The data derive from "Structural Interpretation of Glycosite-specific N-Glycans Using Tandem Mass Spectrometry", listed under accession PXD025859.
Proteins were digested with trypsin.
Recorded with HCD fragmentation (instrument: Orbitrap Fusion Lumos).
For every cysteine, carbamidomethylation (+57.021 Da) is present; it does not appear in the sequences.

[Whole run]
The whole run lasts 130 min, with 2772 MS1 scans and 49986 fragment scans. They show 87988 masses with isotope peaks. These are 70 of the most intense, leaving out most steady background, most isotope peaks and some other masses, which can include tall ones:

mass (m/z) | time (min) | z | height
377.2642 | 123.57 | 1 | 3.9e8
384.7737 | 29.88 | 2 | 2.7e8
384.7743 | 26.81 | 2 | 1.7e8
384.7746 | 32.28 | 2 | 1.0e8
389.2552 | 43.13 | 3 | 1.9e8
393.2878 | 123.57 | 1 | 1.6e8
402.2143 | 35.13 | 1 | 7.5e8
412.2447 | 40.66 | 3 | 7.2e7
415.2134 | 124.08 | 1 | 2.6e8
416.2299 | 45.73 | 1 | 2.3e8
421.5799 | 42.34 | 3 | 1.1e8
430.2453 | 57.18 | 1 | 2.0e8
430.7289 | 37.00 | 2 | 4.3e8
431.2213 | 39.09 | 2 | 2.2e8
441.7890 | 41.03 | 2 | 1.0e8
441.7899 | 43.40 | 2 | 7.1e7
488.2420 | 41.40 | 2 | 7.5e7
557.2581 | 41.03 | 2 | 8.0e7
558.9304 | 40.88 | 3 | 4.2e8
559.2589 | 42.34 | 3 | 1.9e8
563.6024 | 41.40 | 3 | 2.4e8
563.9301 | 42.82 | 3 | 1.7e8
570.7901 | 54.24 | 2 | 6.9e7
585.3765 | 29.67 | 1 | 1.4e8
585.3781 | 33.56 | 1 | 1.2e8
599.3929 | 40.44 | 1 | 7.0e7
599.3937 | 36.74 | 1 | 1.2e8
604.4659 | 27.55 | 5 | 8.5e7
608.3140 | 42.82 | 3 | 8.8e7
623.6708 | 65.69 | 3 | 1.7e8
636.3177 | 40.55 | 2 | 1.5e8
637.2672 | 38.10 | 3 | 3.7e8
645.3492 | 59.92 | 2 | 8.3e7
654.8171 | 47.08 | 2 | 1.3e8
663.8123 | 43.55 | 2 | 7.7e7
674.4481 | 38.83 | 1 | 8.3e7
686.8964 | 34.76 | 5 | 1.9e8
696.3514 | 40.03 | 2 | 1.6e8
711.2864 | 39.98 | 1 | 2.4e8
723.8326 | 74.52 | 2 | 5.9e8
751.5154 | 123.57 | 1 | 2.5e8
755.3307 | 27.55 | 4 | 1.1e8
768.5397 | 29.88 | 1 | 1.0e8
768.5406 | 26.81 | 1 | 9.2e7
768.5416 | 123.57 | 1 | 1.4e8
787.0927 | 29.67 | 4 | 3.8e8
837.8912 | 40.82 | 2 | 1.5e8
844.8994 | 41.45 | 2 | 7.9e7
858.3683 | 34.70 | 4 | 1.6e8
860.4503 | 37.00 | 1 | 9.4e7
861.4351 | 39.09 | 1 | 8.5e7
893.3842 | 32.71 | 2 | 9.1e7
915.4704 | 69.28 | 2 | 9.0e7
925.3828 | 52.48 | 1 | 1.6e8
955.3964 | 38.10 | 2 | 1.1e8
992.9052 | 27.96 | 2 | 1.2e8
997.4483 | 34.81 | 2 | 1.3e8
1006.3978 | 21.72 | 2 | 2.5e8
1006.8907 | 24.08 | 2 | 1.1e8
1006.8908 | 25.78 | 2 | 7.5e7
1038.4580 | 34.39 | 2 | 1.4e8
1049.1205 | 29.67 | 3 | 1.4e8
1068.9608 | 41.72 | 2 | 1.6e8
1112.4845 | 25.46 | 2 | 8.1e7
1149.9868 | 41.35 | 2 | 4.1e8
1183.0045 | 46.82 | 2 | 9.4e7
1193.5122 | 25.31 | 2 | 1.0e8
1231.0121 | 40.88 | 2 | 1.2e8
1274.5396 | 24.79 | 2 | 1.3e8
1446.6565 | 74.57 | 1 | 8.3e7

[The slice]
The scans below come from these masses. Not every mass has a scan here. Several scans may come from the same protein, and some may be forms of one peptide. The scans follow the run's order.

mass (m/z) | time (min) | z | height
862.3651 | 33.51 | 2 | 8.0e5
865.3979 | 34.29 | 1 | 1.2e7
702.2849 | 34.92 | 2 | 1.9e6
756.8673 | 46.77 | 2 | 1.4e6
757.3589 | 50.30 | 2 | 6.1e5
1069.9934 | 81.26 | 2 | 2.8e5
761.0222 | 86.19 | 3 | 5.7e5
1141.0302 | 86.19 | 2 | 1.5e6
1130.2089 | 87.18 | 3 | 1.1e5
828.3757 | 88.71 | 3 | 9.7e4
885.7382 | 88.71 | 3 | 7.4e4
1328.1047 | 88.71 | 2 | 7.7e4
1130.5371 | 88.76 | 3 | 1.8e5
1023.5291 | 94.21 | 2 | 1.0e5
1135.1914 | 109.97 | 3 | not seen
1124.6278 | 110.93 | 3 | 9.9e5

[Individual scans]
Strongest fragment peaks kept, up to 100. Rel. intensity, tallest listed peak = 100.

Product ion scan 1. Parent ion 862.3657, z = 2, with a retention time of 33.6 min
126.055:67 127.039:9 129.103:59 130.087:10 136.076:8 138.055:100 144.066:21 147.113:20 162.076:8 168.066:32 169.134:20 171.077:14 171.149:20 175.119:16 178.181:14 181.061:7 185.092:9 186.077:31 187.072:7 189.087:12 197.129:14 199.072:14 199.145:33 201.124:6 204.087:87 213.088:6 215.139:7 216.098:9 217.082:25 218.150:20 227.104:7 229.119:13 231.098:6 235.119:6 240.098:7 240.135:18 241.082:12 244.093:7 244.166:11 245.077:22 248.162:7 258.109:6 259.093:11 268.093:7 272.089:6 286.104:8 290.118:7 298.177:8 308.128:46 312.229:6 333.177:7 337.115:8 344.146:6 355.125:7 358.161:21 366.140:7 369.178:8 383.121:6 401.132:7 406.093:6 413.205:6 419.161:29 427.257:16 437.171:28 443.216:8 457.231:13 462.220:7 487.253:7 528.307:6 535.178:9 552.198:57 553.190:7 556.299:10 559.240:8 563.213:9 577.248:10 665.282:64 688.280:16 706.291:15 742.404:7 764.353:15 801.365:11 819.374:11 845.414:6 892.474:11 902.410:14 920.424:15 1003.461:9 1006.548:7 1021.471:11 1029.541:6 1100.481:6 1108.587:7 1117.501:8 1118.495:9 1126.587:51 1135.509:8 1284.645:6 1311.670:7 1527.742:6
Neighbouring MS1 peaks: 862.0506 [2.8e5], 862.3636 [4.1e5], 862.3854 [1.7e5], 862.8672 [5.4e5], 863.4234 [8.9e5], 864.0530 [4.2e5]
Top hit: ESS(-h2o)DSTNTTIEDEDAK - 0.45 or ES(-h2o)SDSTNTTIEDEDAK - 0.20 or E(-h2o)SSDSTNTTIEDEDAK - 0.10 or ESSD(-h2o)STNTTIEDEDAK - 0.10
Too few site-determining ions to place the modification firmly.
Annotated peaks (first sequence):
- 129.103: y1-H2O
- 130.087: y1-NH3
- 147.113: y1
- 189.087: a2
- 199.072: b2-H2O
- 201.124: y2-NH3
- 217.082: b2
- 218.150: y2
- 258.109: a3
- 268.093: b3-H2O
- 286.104: b3
- 333.177: y3
- 383.121: b4-H2O
- 401.132: b4
- 462.220: y4
- 559.240: y5-H2O
- 577.248: y5
- 688.280: y6-H2O
- 706.291: y6
- 801.365: y7-H2O
- 819.374: y7
- 902.410: y8-H2O
- 920.424: y8
- 1003.461: y9-H2O
- 1021.471: y9
- 1117.501: y10-H2O
- 1118.495: y10-NH3
- 1135.509: y10

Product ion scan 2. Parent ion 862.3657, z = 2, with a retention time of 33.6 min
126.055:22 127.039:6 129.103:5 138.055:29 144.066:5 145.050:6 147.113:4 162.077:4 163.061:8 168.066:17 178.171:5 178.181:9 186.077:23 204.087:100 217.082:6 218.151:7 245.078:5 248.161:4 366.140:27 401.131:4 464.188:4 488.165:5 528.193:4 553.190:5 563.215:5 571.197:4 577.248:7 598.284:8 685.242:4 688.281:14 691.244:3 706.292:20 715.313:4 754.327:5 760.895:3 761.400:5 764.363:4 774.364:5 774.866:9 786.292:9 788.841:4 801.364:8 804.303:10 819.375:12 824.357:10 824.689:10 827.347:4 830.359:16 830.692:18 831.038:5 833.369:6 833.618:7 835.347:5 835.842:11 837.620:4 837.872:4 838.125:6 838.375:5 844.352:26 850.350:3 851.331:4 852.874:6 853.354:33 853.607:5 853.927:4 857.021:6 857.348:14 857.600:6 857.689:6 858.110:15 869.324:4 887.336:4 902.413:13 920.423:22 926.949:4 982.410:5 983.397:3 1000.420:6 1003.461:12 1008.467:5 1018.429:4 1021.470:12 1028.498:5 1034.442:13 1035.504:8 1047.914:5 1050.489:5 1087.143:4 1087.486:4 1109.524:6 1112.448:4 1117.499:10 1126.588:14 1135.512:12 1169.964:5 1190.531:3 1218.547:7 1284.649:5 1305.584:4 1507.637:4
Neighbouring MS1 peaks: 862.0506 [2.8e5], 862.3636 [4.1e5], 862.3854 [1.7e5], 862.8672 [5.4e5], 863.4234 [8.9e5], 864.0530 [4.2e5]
Top hit: ESSDST(-h2o)NTTIEDEDAK - 0.80
Annotated peaks:
- 129.103: y1-H2O
- 147.113: y1
- 217.082: b2
- 218.151: y2
- 401.131: b4-H2O
- 488.165: b5-H2O
- 571.197: b6-H2O
- 577.248: y5
- 685.242: b7-H2O
- 688.281: y6-H2O
- 706.292: y6
- 754.327: y14++
- 786.292: b8-H2O
- 788.841: y15-H2O++
- 801.364: y7-H2O
- 804.303: b8
- 819.375: y7
- 853.354: parent-H2O++
- 887.336: b9-H2O
- 902.413: y8-H2O
- 920.423: y8
- 1000.420: b10-H2O
- 1003.461: y9-H2O
- 1018.429: b10
- 1021.470: y9
- 1117.499: y10-H2O
- 1135.512: y10
- 1218.547: y11
- 1305.584: y12
- 1507.637: y14

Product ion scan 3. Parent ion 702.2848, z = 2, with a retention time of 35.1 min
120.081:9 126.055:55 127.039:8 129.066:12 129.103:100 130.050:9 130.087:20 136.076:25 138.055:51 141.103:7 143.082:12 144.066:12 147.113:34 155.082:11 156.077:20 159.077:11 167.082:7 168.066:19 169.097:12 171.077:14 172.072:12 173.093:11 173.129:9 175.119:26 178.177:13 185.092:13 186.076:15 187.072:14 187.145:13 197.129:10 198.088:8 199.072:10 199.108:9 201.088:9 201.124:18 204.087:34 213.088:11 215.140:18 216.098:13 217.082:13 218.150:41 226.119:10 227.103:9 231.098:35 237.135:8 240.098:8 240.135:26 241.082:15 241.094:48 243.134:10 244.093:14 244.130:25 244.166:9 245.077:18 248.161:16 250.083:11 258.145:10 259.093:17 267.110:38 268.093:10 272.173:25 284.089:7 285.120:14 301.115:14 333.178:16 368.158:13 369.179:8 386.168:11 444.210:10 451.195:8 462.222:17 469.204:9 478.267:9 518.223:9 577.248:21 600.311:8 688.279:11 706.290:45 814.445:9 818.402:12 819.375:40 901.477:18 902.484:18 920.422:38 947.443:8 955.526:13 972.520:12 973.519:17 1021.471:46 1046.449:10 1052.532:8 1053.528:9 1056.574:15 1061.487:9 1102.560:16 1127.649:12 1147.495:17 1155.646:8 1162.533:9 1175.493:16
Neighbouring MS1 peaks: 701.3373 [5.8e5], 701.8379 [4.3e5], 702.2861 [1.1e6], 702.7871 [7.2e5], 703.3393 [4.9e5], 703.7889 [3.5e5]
Top hit: S(ph)TNTTIEDEDAK - 0.55 or ST(ph)NTTIEDEDAK - 0.40
Too few site-determining ions to place the modification firmly.
Annotated peaks (first sequence):
- 129.103: y1-H2O
- 130.087: y1-NH3
- 147.113: y1
- 171.077: b2-H3PO4
- 201.124: y2-NH3
- 218.150: y2
- 285.120: b3-H3PO4
- 333.178: y3
- 386.168: b4-H3PO4
- 444.210: y4-H2O
- 462.222: y4
- 577.248: y5
- 688.279: y6-H2O
- 706.290: y6
- 819.375: y7
- 920.422: y8
- 1021.471: y9

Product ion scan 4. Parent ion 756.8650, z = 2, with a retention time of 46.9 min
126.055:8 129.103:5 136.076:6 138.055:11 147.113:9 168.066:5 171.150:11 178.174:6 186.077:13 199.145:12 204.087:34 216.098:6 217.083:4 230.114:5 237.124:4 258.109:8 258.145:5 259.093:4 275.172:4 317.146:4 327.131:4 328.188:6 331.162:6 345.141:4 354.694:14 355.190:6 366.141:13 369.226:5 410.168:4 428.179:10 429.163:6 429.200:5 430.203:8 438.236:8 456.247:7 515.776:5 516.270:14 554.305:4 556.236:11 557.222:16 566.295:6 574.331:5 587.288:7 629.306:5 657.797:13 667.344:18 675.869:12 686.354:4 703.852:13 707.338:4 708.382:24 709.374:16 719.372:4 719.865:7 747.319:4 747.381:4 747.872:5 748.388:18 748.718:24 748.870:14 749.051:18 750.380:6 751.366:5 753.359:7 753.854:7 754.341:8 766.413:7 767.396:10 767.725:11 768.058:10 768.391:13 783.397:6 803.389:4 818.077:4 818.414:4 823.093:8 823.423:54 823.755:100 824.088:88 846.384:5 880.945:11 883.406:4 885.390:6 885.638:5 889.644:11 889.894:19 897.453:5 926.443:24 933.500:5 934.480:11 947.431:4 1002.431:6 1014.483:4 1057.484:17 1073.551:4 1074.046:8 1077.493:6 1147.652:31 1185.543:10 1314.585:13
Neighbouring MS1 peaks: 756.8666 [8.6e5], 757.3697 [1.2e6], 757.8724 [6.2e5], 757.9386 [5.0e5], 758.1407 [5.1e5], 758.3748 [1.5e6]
Top hit: VVEQMCVTQYQK - 0.99
Annotated peaks:
- 129.103: y1-H2O
- 136.076: imm(Y)
- 147.113: y1
- 171.150: a2
- 199.145: b2
- 258.145: y2-NH3
- 275.172: y2
- 328.188: b3
- 438.236: y3
- 456.247: b4
- 566.295: y4
- 587.288: b5
- 657.797: y10++
- 667.344: y5
- 707.338: y11++
- 747.319: b6
- 766.413: y6
- 846.384: b7
- 926.443: y7
- 947.431: b8
- 1057.484: y8
- 1185.543: y9
- 1314.585: y10

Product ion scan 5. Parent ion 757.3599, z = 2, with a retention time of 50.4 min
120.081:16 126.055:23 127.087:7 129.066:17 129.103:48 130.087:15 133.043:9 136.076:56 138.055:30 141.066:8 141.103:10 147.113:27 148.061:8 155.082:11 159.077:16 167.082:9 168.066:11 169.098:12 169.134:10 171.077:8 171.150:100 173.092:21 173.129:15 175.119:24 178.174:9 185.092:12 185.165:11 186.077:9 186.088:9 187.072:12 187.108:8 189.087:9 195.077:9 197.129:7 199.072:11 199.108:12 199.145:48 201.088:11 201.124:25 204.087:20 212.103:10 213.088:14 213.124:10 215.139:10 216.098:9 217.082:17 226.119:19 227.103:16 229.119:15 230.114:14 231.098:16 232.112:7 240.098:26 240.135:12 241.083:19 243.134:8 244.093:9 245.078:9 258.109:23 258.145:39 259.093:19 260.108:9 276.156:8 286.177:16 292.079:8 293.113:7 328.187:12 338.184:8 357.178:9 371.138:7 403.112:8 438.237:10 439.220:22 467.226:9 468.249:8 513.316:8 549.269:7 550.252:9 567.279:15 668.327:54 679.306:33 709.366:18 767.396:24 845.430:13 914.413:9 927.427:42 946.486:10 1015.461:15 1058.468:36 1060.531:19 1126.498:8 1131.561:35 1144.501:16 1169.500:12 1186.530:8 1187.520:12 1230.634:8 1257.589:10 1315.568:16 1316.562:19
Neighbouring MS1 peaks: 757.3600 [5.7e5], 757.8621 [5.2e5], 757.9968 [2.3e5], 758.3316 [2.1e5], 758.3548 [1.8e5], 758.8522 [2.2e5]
Compared with scan 4, this peptide measures about 0.99 Da heavier. The peaks in common include that scan's b2, b3 and y1. Moved by the same mass: scan 4's y2 to 276.156, y3 to 439.220, y4 to 567.279, y5 to 668.327, y6 to 767.396.
Top hit: VVEQMCVTQYQ(deam)K - 0.98
Annotated peaks:
- 129.103: y1-H2O
- 130.087: y1-NH3
- 133.043: imm(C(cam))
- 136.076: imm(Y)
- 147.113: y1
- 171.150: a2
- 199.145: b2
- 258.145: y2-H2O
- 276.156: y2
- 328.187: b3
- 357.178: int(VEQ)
- 438.237: b4-H2O
- 439.220: y3
- 549.269: y4-H2O
- 550.252: y4-NH3
- 567.279: y4
- 668.327: y5
- 767.396: y6
- 927.427: y7
- 1058.468: y8
- 1169.500: y9-NH3
- 1186.530: y9
- 1315.568: y10
- 1316.562: y10 isotope

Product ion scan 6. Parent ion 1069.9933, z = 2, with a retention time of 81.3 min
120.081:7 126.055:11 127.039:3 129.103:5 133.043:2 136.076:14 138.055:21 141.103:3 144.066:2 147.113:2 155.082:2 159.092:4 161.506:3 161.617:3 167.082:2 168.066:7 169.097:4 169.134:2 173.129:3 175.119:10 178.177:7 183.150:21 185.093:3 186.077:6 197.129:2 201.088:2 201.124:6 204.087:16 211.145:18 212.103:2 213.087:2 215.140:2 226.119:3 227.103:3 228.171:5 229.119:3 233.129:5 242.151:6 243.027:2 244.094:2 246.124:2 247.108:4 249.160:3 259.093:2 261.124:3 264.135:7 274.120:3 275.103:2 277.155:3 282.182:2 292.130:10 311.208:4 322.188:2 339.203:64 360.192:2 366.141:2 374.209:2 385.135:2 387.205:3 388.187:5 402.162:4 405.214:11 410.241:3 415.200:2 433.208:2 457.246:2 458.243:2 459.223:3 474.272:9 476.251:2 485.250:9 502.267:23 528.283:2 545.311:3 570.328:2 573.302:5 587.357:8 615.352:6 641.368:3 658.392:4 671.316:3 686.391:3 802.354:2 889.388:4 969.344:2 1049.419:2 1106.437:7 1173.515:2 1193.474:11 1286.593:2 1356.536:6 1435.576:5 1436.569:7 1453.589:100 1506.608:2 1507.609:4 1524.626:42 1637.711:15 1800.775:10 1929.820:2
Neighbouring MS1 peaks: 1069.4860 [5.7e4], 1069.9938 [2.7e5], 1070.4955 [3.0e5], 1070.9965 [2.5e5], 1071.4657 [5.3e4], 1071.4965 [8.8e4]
Top hit: PLQYLAPYSGCSMGEYFR - 0.99
Annotated peaks:
- 120.081: imm(F)
- 133.043: imm(C(cam))
- 136.076: imm(Y)
- 141.103: int(AP-CO)
- 169.097: int(AP)
- 175.119: y1
- 183.150: a2
- 211.145: b2
- 233.129: int(PY-CO)
- 242.151: int(LQ)
- 249.160: int(YL-CO)
- 261.124: int(PY)
- 264.135: int(QY-CO)
- 277.155: int(YL)
- 282.182: int(LAP)
- 292.130: int(QY)
- 311.208: a3
- 322.188: y2
- 339.203: b3
- 405.214: int(LQY)
- 474.272: a4
- 476.251: int(QYLA)
- 485.250: y3
- 502.267: b4
- 587.357: a5
- 615.352: b5
- 658.392: a6
- 671.316: y5
- 686.391: b6
- 802.354: y6
- 889.388: y7
- 1049.419: y8
- 1106.437: y9
- 1193.474: y10
- 1356.536: y11
- 1435.576: y12-H2O
- 1436.569: y12-NH3
- 1453.589: y12
- 1506.608: y13-H2O
- 1507.609: y13-NH3
- 1524.626: y13
- 1637.711: y14
- 1800.775: y15

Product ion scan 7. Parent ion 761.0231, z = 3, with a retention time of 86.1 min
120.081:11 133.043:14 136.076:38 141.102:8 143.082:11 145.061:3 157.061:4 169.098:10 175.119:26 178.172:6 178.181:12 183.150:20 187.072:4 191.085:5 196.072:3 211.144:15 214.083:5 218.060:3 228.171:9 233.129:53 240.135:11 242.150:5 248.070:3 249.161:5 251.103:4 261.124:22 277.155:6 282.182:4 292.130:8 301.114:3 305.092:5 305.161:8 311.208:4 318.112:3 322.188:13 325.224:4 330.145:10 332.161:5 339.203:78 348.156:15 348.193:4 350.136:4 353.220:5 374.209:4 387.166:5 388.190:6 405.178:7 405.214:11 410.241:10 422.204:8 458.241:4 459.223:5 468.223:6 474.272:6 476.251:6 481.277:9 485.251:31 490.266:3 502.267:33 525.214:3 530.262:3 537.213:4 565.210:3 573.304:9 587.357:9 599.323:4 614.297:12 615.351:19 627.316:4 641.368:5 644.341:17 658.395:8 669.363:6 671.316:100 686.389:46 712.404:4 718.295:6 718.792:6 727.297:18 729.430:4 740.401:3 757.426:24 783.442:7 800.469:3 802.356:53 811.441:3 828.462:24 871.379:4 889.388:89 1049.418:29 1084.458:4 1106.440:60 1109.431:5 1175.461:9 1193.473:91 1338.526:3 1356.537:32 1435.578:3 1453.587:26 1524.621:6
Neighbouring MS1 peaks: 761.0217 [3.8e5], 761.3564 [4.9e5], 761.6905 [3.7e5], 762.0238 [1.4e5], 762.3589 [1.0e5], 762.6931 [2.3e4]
Against scan 6, this peptide measures about 142.08 Da heavier. Shared peaks include that scan's y6, y7, y8, y9, y10, y11, y12 and y13. Moved by the same mass: that scan's b2 to 353.220 (b4 here), b3 to 481.277 (b5 here), b4 to 644.341 (b6 here), b5 to 757.426 (b7 here), b6 to 828.462 (b8 here).
Top hit: AAPLQYLAPYSGCSMGEYFR - 0.99
Annotated peaks:
- 120.081: imm(F)
- 133.043: imm(C(cam))
- 136.076: imm(Y)
- 141.102: int(AP-CO)
- 143.082: b2
- 145.061: int(SG)
- 169.098: int(AP)
- 175.119: y1
- 183.150: int(PL-CO)
- 187.072: int(GE)
- 211.144: int(PL)
- 218.060: int(GC)
- 233.129: int(PY-CO)
- 240.135: b3
- 242.150: int(LQ)
- 248.070: int(CS)
- 249.161: int(YL-CO)
- 251.103: int(YS)
- 261.124: int(PY)
- 277.155: int(YL)
- 282.182: int(APL)
- 292.130: int(QY)
- 305.092: int(SGC)
- 305.161: y2-NH3
- 318.112: int(MGE)
- 322.188: y2
- 325.224: a4
- 330.145: int(PYS-H2O)
- 332.161: int(APY)
- 339.203: int(PLQ)
- 348.156: int(PYS)
- 348.193: int(YLA)
- 350.136: int(GEY)
- 353.220: b4
- 405.178: int(PYSG)
- 405.214: int(LQY)
- 410.241: int(APLQ)
- 468.223: y3-NH3
- 476.251: int(QYLA)
- 481.277: b5
- 485.251: y3
- 502.267: int(PLQY)
- 525.214: y8++
- 565.210: int(PYSGC)
- 614.297: y4
- 615.351: int(PLQYL)
- 627.316: b6-NH3
- 644.341: b6
- 671.316: y5
- 686.389: int(PLQYLA)
- 718.295: y12-H2O++
- 718.792: y12-NH3++
- 727.297: y12++
- 729.430: a7
- 740.401: b7-NH3
- 757.426: b7
- 800.469: a8
- 802.356: y6
- 811.441: b8-NH3
- 828.462: b8
- 871.379: y7-H2O
- 889.388: y7
- 1049.418: y8
- 1106.440: y9
- 1175.461: y10-H2O
- 1193.473: y10
- 1338.526: y11-H2O
- 1356.537: y11
- 1435.578: y12-H2O
- 1453.587: y12
- 1524.621: y13

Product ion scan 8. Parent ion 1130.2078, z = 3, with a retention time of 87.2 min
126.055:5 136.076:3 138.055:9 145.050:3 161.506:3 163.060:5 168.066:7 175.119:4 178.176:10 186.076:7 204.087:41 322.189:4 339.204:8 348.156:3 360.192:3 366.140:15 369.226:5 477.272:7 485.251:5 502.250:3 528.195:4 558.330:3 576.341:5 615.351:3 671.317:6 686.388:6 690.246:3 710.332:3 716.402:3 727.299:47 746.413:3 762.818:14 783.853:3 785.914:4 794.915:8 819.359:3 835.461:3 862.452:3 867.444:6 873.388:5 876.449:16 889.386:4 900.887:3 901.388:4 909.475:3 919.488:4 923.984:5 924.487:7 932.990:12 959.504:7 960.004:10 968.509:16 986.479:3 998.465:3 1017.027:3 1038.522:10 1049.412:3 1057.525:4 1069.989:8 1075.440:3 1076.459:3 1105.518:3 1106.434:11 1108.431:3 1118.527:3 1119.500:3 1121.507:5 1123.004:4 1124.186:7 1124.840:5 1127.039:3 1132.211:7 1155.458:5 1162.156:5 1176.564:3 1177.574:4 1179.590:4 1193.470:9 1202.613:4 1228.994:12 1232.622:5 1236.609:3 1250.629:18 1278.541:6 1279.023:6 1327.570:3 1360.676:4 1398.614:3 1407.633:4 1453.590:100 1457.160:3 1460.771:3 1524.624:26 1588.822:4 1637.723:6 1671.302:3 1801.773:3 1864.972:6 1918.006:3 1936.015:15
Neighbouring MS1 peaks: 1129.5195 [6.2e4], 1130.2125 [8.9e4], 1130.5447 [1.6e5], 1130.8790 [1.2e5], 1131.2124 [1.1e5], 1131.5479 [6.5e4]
Compared with scan 7, this peptide measures about 1107.55 Da heavier. Shared peaks include scan 7's y5, y7, y8, y9, y10, y12, y12++ and y13. Moved by the same mass: that scan's b2 to 1250.629 (b13 here), b4 to 1460.771 (b15 here), b5 to 1588.822 (b16 here), b7 to 1864.972 (b18 here), b8 to 1936.015 (b19 here).
Top hit: YTIVVSATASDAAPLQYLAPYSGCSMGEYFR - 0.99
Annotated peaks:
- 136.076: imm(Y)
- 175.119: y1
- 322.189: y2
- 339.204: int(PLQ)
- 348.156: int(PYS)
- 360.192: b3-H2O
- 477.272: b4
- 485.251: y3
- 558.330: b5-H2O
- 576.341: b5
- 615.351: int(PLQYL)
- 671.317: y5
- 686.388: int(PLQYLA)
- 716.402: b7-H2O
- 727.299: y12++
- 762.818: y13++
- 819.359: y14++
- 835.461: b8
- 889.386: y7
- 900.887: y15++
- 901.388: y15++ isotope
- 1049.412: y8
- 1069.989: y18++
- 1105.518: y19++
- 1106.434: y9
- 1124.186: parent-H2O+++
- 1179.590: b12
- 1193.470: y10
- 1232.622: b13-H2O
- 1250.629: b13
- 1398.614: y26-NH3++
- 1453.590: y12
- 1460.771: b15
- 1524.624: y13
- 1588.822: b16
- 1637.723: y14
- 1864.972: b18
- 1918.006: b19-H2O
- 1936.015: b19

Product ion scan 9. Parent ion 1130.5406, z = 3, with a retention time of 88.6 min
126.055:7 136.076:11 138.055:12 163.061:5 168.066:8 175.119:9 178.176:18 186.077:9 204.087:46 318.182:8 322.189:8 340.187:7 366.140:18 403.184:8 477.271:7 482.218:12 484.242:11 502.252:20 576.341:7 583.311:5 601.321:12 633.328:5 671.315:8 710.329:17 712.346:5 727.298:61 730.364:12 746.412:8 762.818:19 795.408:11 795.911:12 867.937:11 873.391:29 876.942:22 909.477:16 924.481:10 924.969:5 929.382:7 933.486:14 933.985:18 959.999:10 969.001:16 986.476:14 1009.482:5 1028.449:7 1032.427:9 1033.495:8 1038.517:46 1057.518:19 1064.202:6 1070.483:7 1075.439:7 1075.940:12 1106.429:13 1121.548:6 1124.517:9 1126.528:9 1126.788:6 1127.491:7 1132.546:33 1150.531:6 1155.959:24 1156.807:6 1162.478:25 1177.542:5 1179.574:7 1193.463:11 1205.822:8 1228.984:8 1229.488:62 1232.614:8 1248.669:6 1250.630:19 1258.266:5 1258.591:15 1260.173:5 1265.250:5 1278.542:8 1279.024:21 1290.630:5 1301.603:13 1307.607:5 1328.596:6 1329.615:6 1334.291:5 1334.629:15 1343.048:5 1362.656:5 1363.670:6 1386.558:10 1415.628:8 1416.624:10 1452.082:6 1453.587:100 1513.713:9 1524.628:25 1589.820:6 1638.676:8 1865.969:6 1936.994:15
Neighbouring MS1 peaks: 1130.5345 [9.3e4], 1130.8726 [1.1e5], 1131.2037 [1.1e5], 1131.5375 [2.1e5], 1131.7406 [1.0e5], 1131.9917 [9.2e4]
Against scan 8, this peptide measures about 1.00 Da heavier. The peaks in common include that scan's y2, y5, y9, y10, y12, y12++, y13 and y13++. Moved by the same mass, divided by the ion's charge: that scan's b16 to 1589.820, b18 to 1865.969, b19 to 1936.994, y18++ to 1070.483.
Top hit: YTIVVSATASDAAPLQ(deam)YLAPYSGCSMGEYFR - 0.85
Annotated peaks:
- 136.076: imm(Y)
- 175.119: y1
- 322.189: y2
- 340.187: int(PLQ(deam))
- 477.271: b4
- 576.341: b5
- 671.315: y5
- 727.298: y12++
- 762.818: y13++
- 1070.483: y18++
- 1106.429: y9
- 1124.517: parent-H2O+++
- 1193.463: y10
- 1232.614: b13-H2O
- 1250.630: b13
- 1328.596: y24++
- 1453.587: y12
- 1524.628: y13
- 1589.820: b16
- 1865.969: b18
- 1936.994: b19

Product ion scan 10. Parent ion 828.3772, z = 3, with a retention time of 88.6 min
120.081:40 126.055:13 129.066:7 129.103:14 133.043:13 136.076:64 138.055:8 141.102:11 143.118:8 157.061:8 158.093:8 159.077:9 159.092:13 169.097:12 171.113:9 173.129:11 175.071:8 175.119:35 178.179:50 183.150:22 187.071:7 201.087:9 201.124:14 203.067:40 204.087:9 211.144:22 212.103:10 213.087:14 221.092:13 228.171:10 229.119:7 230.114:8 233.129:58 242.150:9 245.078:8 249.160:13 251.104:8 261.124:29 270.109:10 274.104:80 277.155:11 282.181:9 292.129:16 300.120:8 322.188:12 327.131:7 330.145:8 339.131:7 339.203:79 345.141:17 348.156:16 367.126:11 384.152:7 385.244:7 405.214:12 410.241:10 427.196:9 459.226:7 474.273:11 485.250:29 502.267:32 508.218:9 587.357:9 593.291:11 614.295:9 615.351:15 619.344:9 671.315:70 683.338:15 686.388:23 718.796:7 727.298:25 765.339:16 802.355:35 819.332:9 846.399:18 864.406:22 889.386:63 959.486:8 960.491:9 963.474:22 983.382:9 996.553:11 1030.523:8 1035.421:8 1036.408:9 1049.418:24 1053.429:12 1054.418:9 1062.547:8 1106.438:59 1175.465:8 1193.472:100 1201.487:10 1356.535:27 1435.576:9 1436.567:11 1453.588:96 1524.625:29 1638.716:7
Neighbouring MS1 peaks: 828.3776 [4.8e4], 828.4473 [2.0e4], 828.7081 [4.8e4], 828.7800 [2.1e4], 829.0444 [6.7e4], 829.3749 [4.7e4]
Compared with scan 7, this peptide measures about 202.06 Da heavier. Recurring here: scan 7's y7, y8, y9, y10, y11, y12, y12++ and y13. Moved by the same mass: that scan's b2 to 345.141 (b4 here), b5 to 683.338 (b7 here), b6 to 846.399 (b8 here), b7 to 959.486 (b9 here), b8 to 1030.523 (b10 here).
Top hit: SDAAPLQYLAPYSGCSMGEYFR - 0.99
Annotated peaks:
- 120.081: imm(F)
- 133.043: imm(C(cam))
- 136.076: imm(Y)
- 141.102: int(AP-CO)
- 158.093: y1-NH3
- 159.077: int(DA-CO)
- 169.097: int(AP)
- 175.071: a2
- 175.119: y1
- 183.150: int(PL-CO)
- 187.071: int(DA)
- 203.067: b2
- 211.144: int(PL)
- 233.129: int(PY-CO)
- 242.150: int(LQ)
- 249.160: int(YL-CO)
- 251.104: int(YS)
- 261.124: int(PY)
- 274.104: b3
- 277.155: int(YL)
- 282.181: int(APL)
- 292.129: int(QY)
- 322.188: y2
- 327.131: b4-H2O
- 330.145: int(PYS-H2O)
- 339.203: int(PLQ)
- 345.141: b4
- 348.156: int(PYS)
- 405.214: int(LQY)
- 410.241: int(APLQ)
- 485.250: y3
- 502.267: int(PLQY)
- 614.295: y4
- 615.351: int(PLQYL)
- 671.315: y5
- 683.338: b7
- 686.388: int(PLQYLA)
- 727.298: y12++
- 802.355: y6
- 846.399: b8
- 889.386: y7
- 959.486: b9
- 960.491: b9 isotope
- 1030.523: b10
- 1049.418: y8
- 1106.438: y9
- 1175.465: y10-H2O
- 1193.472: y10
- 1356.535: y11
- 1435.576: y12-H2O
- 1436.567: y12-NH3
- 1453.588: y12
- 1524.625: y13

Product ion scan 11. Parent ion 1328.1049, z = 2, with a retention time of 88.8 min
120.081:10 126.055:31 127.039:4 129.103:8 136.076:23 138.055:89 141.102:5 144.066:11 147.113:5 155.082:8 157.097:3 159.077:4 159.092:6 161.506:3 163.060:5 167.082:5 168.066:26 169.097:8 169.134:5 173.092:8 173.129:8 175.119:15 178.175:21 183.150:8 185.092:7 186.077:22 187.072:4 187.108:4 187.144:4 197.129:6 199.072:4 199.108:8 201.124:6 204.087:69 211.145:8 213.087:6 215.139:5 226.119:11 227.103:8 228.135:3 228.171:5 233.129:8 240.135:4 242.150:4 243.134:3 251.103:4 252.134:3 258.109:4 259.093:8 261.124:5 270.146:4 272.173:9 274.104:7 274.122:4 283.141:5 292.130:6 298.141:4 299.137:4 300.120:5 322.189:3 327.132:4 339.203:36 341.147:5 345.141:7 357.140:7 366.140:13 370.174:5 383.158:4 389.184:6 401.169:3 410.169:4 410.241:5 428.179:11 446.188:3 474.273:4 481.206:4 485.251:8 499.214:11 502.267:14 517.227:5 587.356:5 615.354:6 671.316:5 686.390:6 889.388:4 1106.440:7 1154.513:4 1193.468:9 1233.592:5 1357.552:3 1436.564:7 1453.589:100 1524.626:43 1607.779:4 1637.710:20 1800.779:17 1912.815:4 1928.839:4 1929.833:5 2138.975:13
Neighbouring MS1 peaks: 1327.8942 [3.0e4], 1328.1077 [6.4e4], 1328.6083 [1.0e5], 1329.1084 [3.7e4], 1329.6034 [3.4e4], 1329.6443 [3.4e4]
Compared with scan 10, this peptide measures about 172.09 Da heavier. The two peak together, so the shorter may have broken off the longer in the ion source. Shared peaks include scan 10's y2, y3, y5, y7, y9, y10, y12 and y13. Shifted by that mass: scan 10's b3 to 446.188 (b5 here), b4 to 517.227 (b6 here).
Top hit: TASDAAPLQYLAPYSGCSMGEYFR - 0.99
Annotated peaks:
- 120.081: imm(F)
- 136.076: imm(Y)
- 155.082: b2-H2O
- 173.092: b2
- 175.119: y1
- 240.135: int(AAP)
- 258.109: int(DAA)
- 274.104: int(ASD)
- 322.189: y2
- 339.203: int(PLQ)
- 345.141: int(ASDA)
- 357.140: b4-H2O
- 410.241: int(APLQ)
- 428.179: b5-H2O
- 446.188: b5
- 485.251: y3
- 499.214: b6-H2O
- 502.267: int(PLQY)
- 517.227: b6
- 615.354: int(PLQYL)
- 671.316: y5
- 686.390: int(PLQYLA)
- 889.388: y7
- 1106.440: y9
- 1193.468: y10
- 1436.564: y12-NH3
- 1453.589: y12
- 1524.626: y13
- 1637.710: y14
- 1800.779: y15
- 1928.839: y16
- 1929.833: y16 isotope
- 2138.975: y18

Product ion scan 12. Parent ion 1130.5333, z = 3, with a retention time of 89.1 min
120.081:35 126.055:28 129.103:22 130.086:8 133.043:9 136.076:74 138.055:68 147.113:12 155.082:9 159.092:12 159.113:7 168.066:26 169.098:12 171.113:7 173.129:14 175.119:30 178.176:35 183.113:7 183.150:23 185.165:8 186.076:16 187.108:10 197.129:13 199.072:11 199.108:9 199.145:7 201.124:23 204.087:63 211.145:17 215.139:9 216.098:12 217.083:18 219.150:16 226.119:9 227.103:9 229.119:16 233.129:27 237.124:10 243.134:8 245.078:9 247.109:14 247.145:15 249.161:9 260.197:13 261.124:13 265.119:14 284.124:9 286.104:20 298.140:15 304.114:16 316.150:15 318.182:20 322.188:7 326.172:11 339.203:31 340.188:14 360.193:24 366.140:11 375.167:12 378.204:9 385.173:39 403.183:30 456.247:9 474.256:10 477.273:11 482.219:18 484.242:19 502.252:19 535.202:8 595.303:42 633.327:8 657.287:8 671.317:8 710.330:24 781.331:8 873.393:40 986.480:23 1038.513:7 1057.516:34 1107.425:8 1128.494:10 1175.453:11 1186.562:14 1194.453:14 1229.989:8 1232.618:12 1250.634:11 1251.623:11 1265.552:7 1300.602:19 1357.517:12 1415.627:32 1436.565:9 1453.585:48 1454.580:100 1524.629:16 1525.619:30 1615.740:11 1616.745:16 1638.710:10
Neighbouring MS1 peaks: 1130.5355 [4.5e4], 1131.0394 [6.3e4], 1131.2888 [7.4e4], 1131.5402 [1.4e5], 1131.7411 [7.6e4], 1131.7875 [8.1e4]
Top hit: no peptide assigned

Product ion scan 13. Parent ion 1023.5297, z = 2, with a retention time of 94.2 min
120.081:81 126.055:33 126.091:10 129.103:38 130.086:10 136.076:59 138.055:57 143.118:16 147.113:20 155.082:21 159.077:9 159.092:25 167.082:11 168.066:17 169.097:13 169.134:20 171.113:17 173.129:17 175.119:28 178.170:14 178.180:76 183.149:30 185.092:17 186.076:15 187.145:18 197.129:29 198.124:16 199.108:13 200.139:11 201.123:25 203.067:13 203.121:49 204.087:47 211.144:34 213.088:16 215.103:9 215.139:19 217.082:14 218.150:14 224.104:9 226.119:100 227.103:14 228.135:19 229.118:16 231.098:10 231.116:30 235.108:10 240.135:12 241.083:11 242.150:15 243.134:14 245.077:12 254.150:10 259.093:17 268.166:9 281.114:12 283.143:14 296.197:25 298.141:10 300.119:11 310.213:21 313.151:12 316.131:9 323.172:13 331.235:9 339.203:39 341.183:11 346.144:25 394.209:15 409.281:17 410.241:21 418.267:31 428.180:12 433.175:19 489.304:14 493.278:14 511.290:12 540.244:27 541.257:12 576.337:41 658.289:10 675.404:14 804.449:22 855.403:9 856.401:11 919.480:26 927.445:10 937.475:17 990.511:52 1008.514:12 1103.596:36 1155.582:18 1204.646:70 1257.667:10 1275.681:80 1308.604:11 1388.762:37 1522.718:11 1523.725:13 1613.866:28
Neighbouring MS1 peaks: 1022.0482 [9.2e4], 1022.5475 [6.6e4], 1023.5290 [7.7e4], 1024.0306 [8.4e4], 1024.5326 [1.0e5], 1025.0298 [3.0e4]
Top hit: MVDSPQLATLADEVSASLAK - 0.99
Annotated peaks:
- 129.103: y1-H2O
- 130.086: y1-NH3
- 147.113: y1
- 200.139: y2-H2O
- 201.123: y2-NH3
- 203.121: a2
- 218.150: y2
- 231.116: b2
- 300.119: int(DSP)
- 313.151: int(SPQ)
- 331.235: y3
- 339.203: int(PQL)
- 346.144: b3
- 410.241: int(PQLA)
- 418.267: y4
- 428.180: int(DSPQ)
- 433.175: b4
- 489.304: y5
- 511.290: int(PQLAT)
- 576.337: y6
- 658.289: b6
- 675.404: y7
- 804.449: y8
- 919.480: y9
- 990.511: y10
- 1103.596: y11
- 1204.646: y12
- 1257.667: y13-H2O
- 1275.681: y13
- 1388.762: y14
- 1613.866: y16

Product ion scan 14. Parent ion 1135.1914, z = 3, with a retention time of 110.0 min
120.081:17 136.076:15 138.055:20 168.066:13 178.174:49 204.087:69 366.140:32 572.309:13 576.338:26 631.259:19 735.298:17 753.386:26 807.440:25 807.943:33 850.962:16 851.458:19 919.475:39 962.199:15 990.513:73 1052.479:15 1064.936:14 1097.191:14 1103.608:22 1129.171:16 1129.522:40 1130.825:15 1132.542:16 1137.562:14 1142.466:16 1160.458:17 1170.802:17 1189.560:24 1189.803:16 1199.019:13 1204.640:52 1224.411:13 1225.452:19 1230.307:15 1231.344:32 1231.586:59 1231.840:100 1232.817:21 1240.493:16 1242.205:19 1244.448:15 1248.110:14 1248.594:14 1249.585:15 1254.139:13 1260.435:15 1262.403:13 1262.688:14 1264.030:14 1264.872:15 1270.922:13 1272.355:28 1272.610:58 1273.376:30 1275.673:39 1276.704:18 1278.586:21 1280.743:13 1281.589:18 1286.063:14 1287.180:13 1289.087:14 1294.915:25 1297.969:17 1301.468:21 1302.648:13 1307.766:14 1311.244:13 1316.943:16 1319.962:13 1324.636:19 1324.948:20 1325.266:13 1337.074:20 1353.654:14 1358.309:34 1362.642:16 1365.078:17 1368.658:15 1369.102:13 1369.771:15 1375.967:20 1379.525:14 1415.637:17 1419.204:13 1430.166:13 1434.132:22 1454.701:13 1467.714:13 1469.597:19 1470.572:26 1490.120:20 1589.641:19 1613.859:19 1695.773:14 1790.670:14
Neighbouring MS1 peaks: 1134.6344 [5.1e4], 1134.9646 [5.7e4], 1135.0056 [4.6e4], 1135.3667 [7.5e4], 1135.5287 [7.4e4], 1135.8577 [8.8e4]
Top hit: HLS(ph)NVSSTGS(ph)IDMVDSPQLATLADEVSASLAK - 0.20 or HLS(ph)NVS(ph)STGSIDMVDSPQLATLADEVSASLAK - 0.20 or HLS(ph)NVSS(ph)TGSIDMVDSPQLATLADEVSASLAK - 0.20 or HLS(ph)NVSST(ph)GSIDMVDSPQLATLADEVSASLAK - 0.10
Too few site-determining ions to place the modification firmly.
Annotated peaks (first sequence):
- 576.338: y6
- 631.259: b5
- 807.440: y16++
- 807.943: y16++ isotope
- 850.962: y17++
- 851.458: y17++ isotope
- 919.475: y9
- 990.513: y10
- 1064.936: b19++
- 1103.608: y11
- 1129.171: parent-H2O+++
- 1129.522: parent-NH3+++
- 1137.562: y22++
- 1142.466: b21-NH3++
- 1199.019: b22-NH3++
- 1204.640: y12
- 1225.452: b11-H2O
- 1249.585: y24++
- 1275.673: y13
- 1365.078: b25++
- 1613.859: y16
- 1790.670: b16

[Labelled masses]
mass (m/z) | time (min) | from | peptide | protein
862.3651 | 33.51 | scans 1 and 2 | ESSDST(-h2o)NTTIEDEDAK (uncertain) | Camk2b, if the peptide is right
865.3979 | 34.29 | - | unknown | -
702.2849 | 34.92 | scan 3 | S(ph)TNTTIEDEDAK (site uncertain) | Camk2b
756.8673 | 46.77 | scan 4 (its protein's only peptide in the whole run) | VVEQMCVTQYQK | Prnp (rests on one peptide)
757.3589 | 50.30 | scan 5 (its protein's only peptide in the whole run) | VVEQMCVTQYQ(deam)K | Prnp (rests on one peptide)
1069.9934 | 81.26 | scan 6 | PLQYLAPYSGCSMGEYFR | Atp5f1a
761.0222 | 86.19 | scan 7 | AAPLQYLAPYSGCSMGEYFR | Atp5f1a
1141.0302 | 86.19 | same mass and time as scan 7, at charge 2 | AAPLQYLAPYSGCSMGEYFR | Atp5f1a
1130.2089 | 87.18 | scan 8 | YTIVVSATASDAAPLQYLAPYSGCSMGEYFR | Atp5f1a
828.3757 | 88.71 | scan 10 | SDAAPLQYLAPYSGCSMGEYFR | Atp5f1a
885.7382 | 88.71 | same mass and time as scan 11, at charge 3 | TASDAAPLQYLAPYSGCSMGEYFR | Atp5f1a
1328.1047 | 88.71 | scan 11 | TASDAAPLQYLAPYSGCSMGEYFR | Atp5f1a
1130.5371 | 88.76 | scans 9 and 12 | YTIVVSATASDAAPLQ(deam)YLAPYSGCSMGEYFR | Atp5f1a
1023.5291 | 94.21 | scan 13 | MVDSPQLATLADEVSASLAK | Mapt
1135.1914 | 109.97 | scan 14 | HLS(ph)NVSSTGS(ph)IDMVDSPQLATLADEVSASLAK (only a guess) | Mapt, if the peptide is right
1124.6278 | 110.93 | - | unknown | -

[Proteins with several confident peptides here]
- Scans 1 and 3: 2 peptides of Calcium/calmodulin-dependent protein kinase type II subunit beta (Camk2b, P28652). These scans cover residues 393-408 of its 542 residues. Scan 2 may belong here too.
- Scans 6, 7, 8, 9, 10 and 11: 5 peptides of ATP synthase F(1) complex subunit alpha, mitochondrial (Atp5f1a, Q03265). These scans cover residues 271-301 of its 553 residues.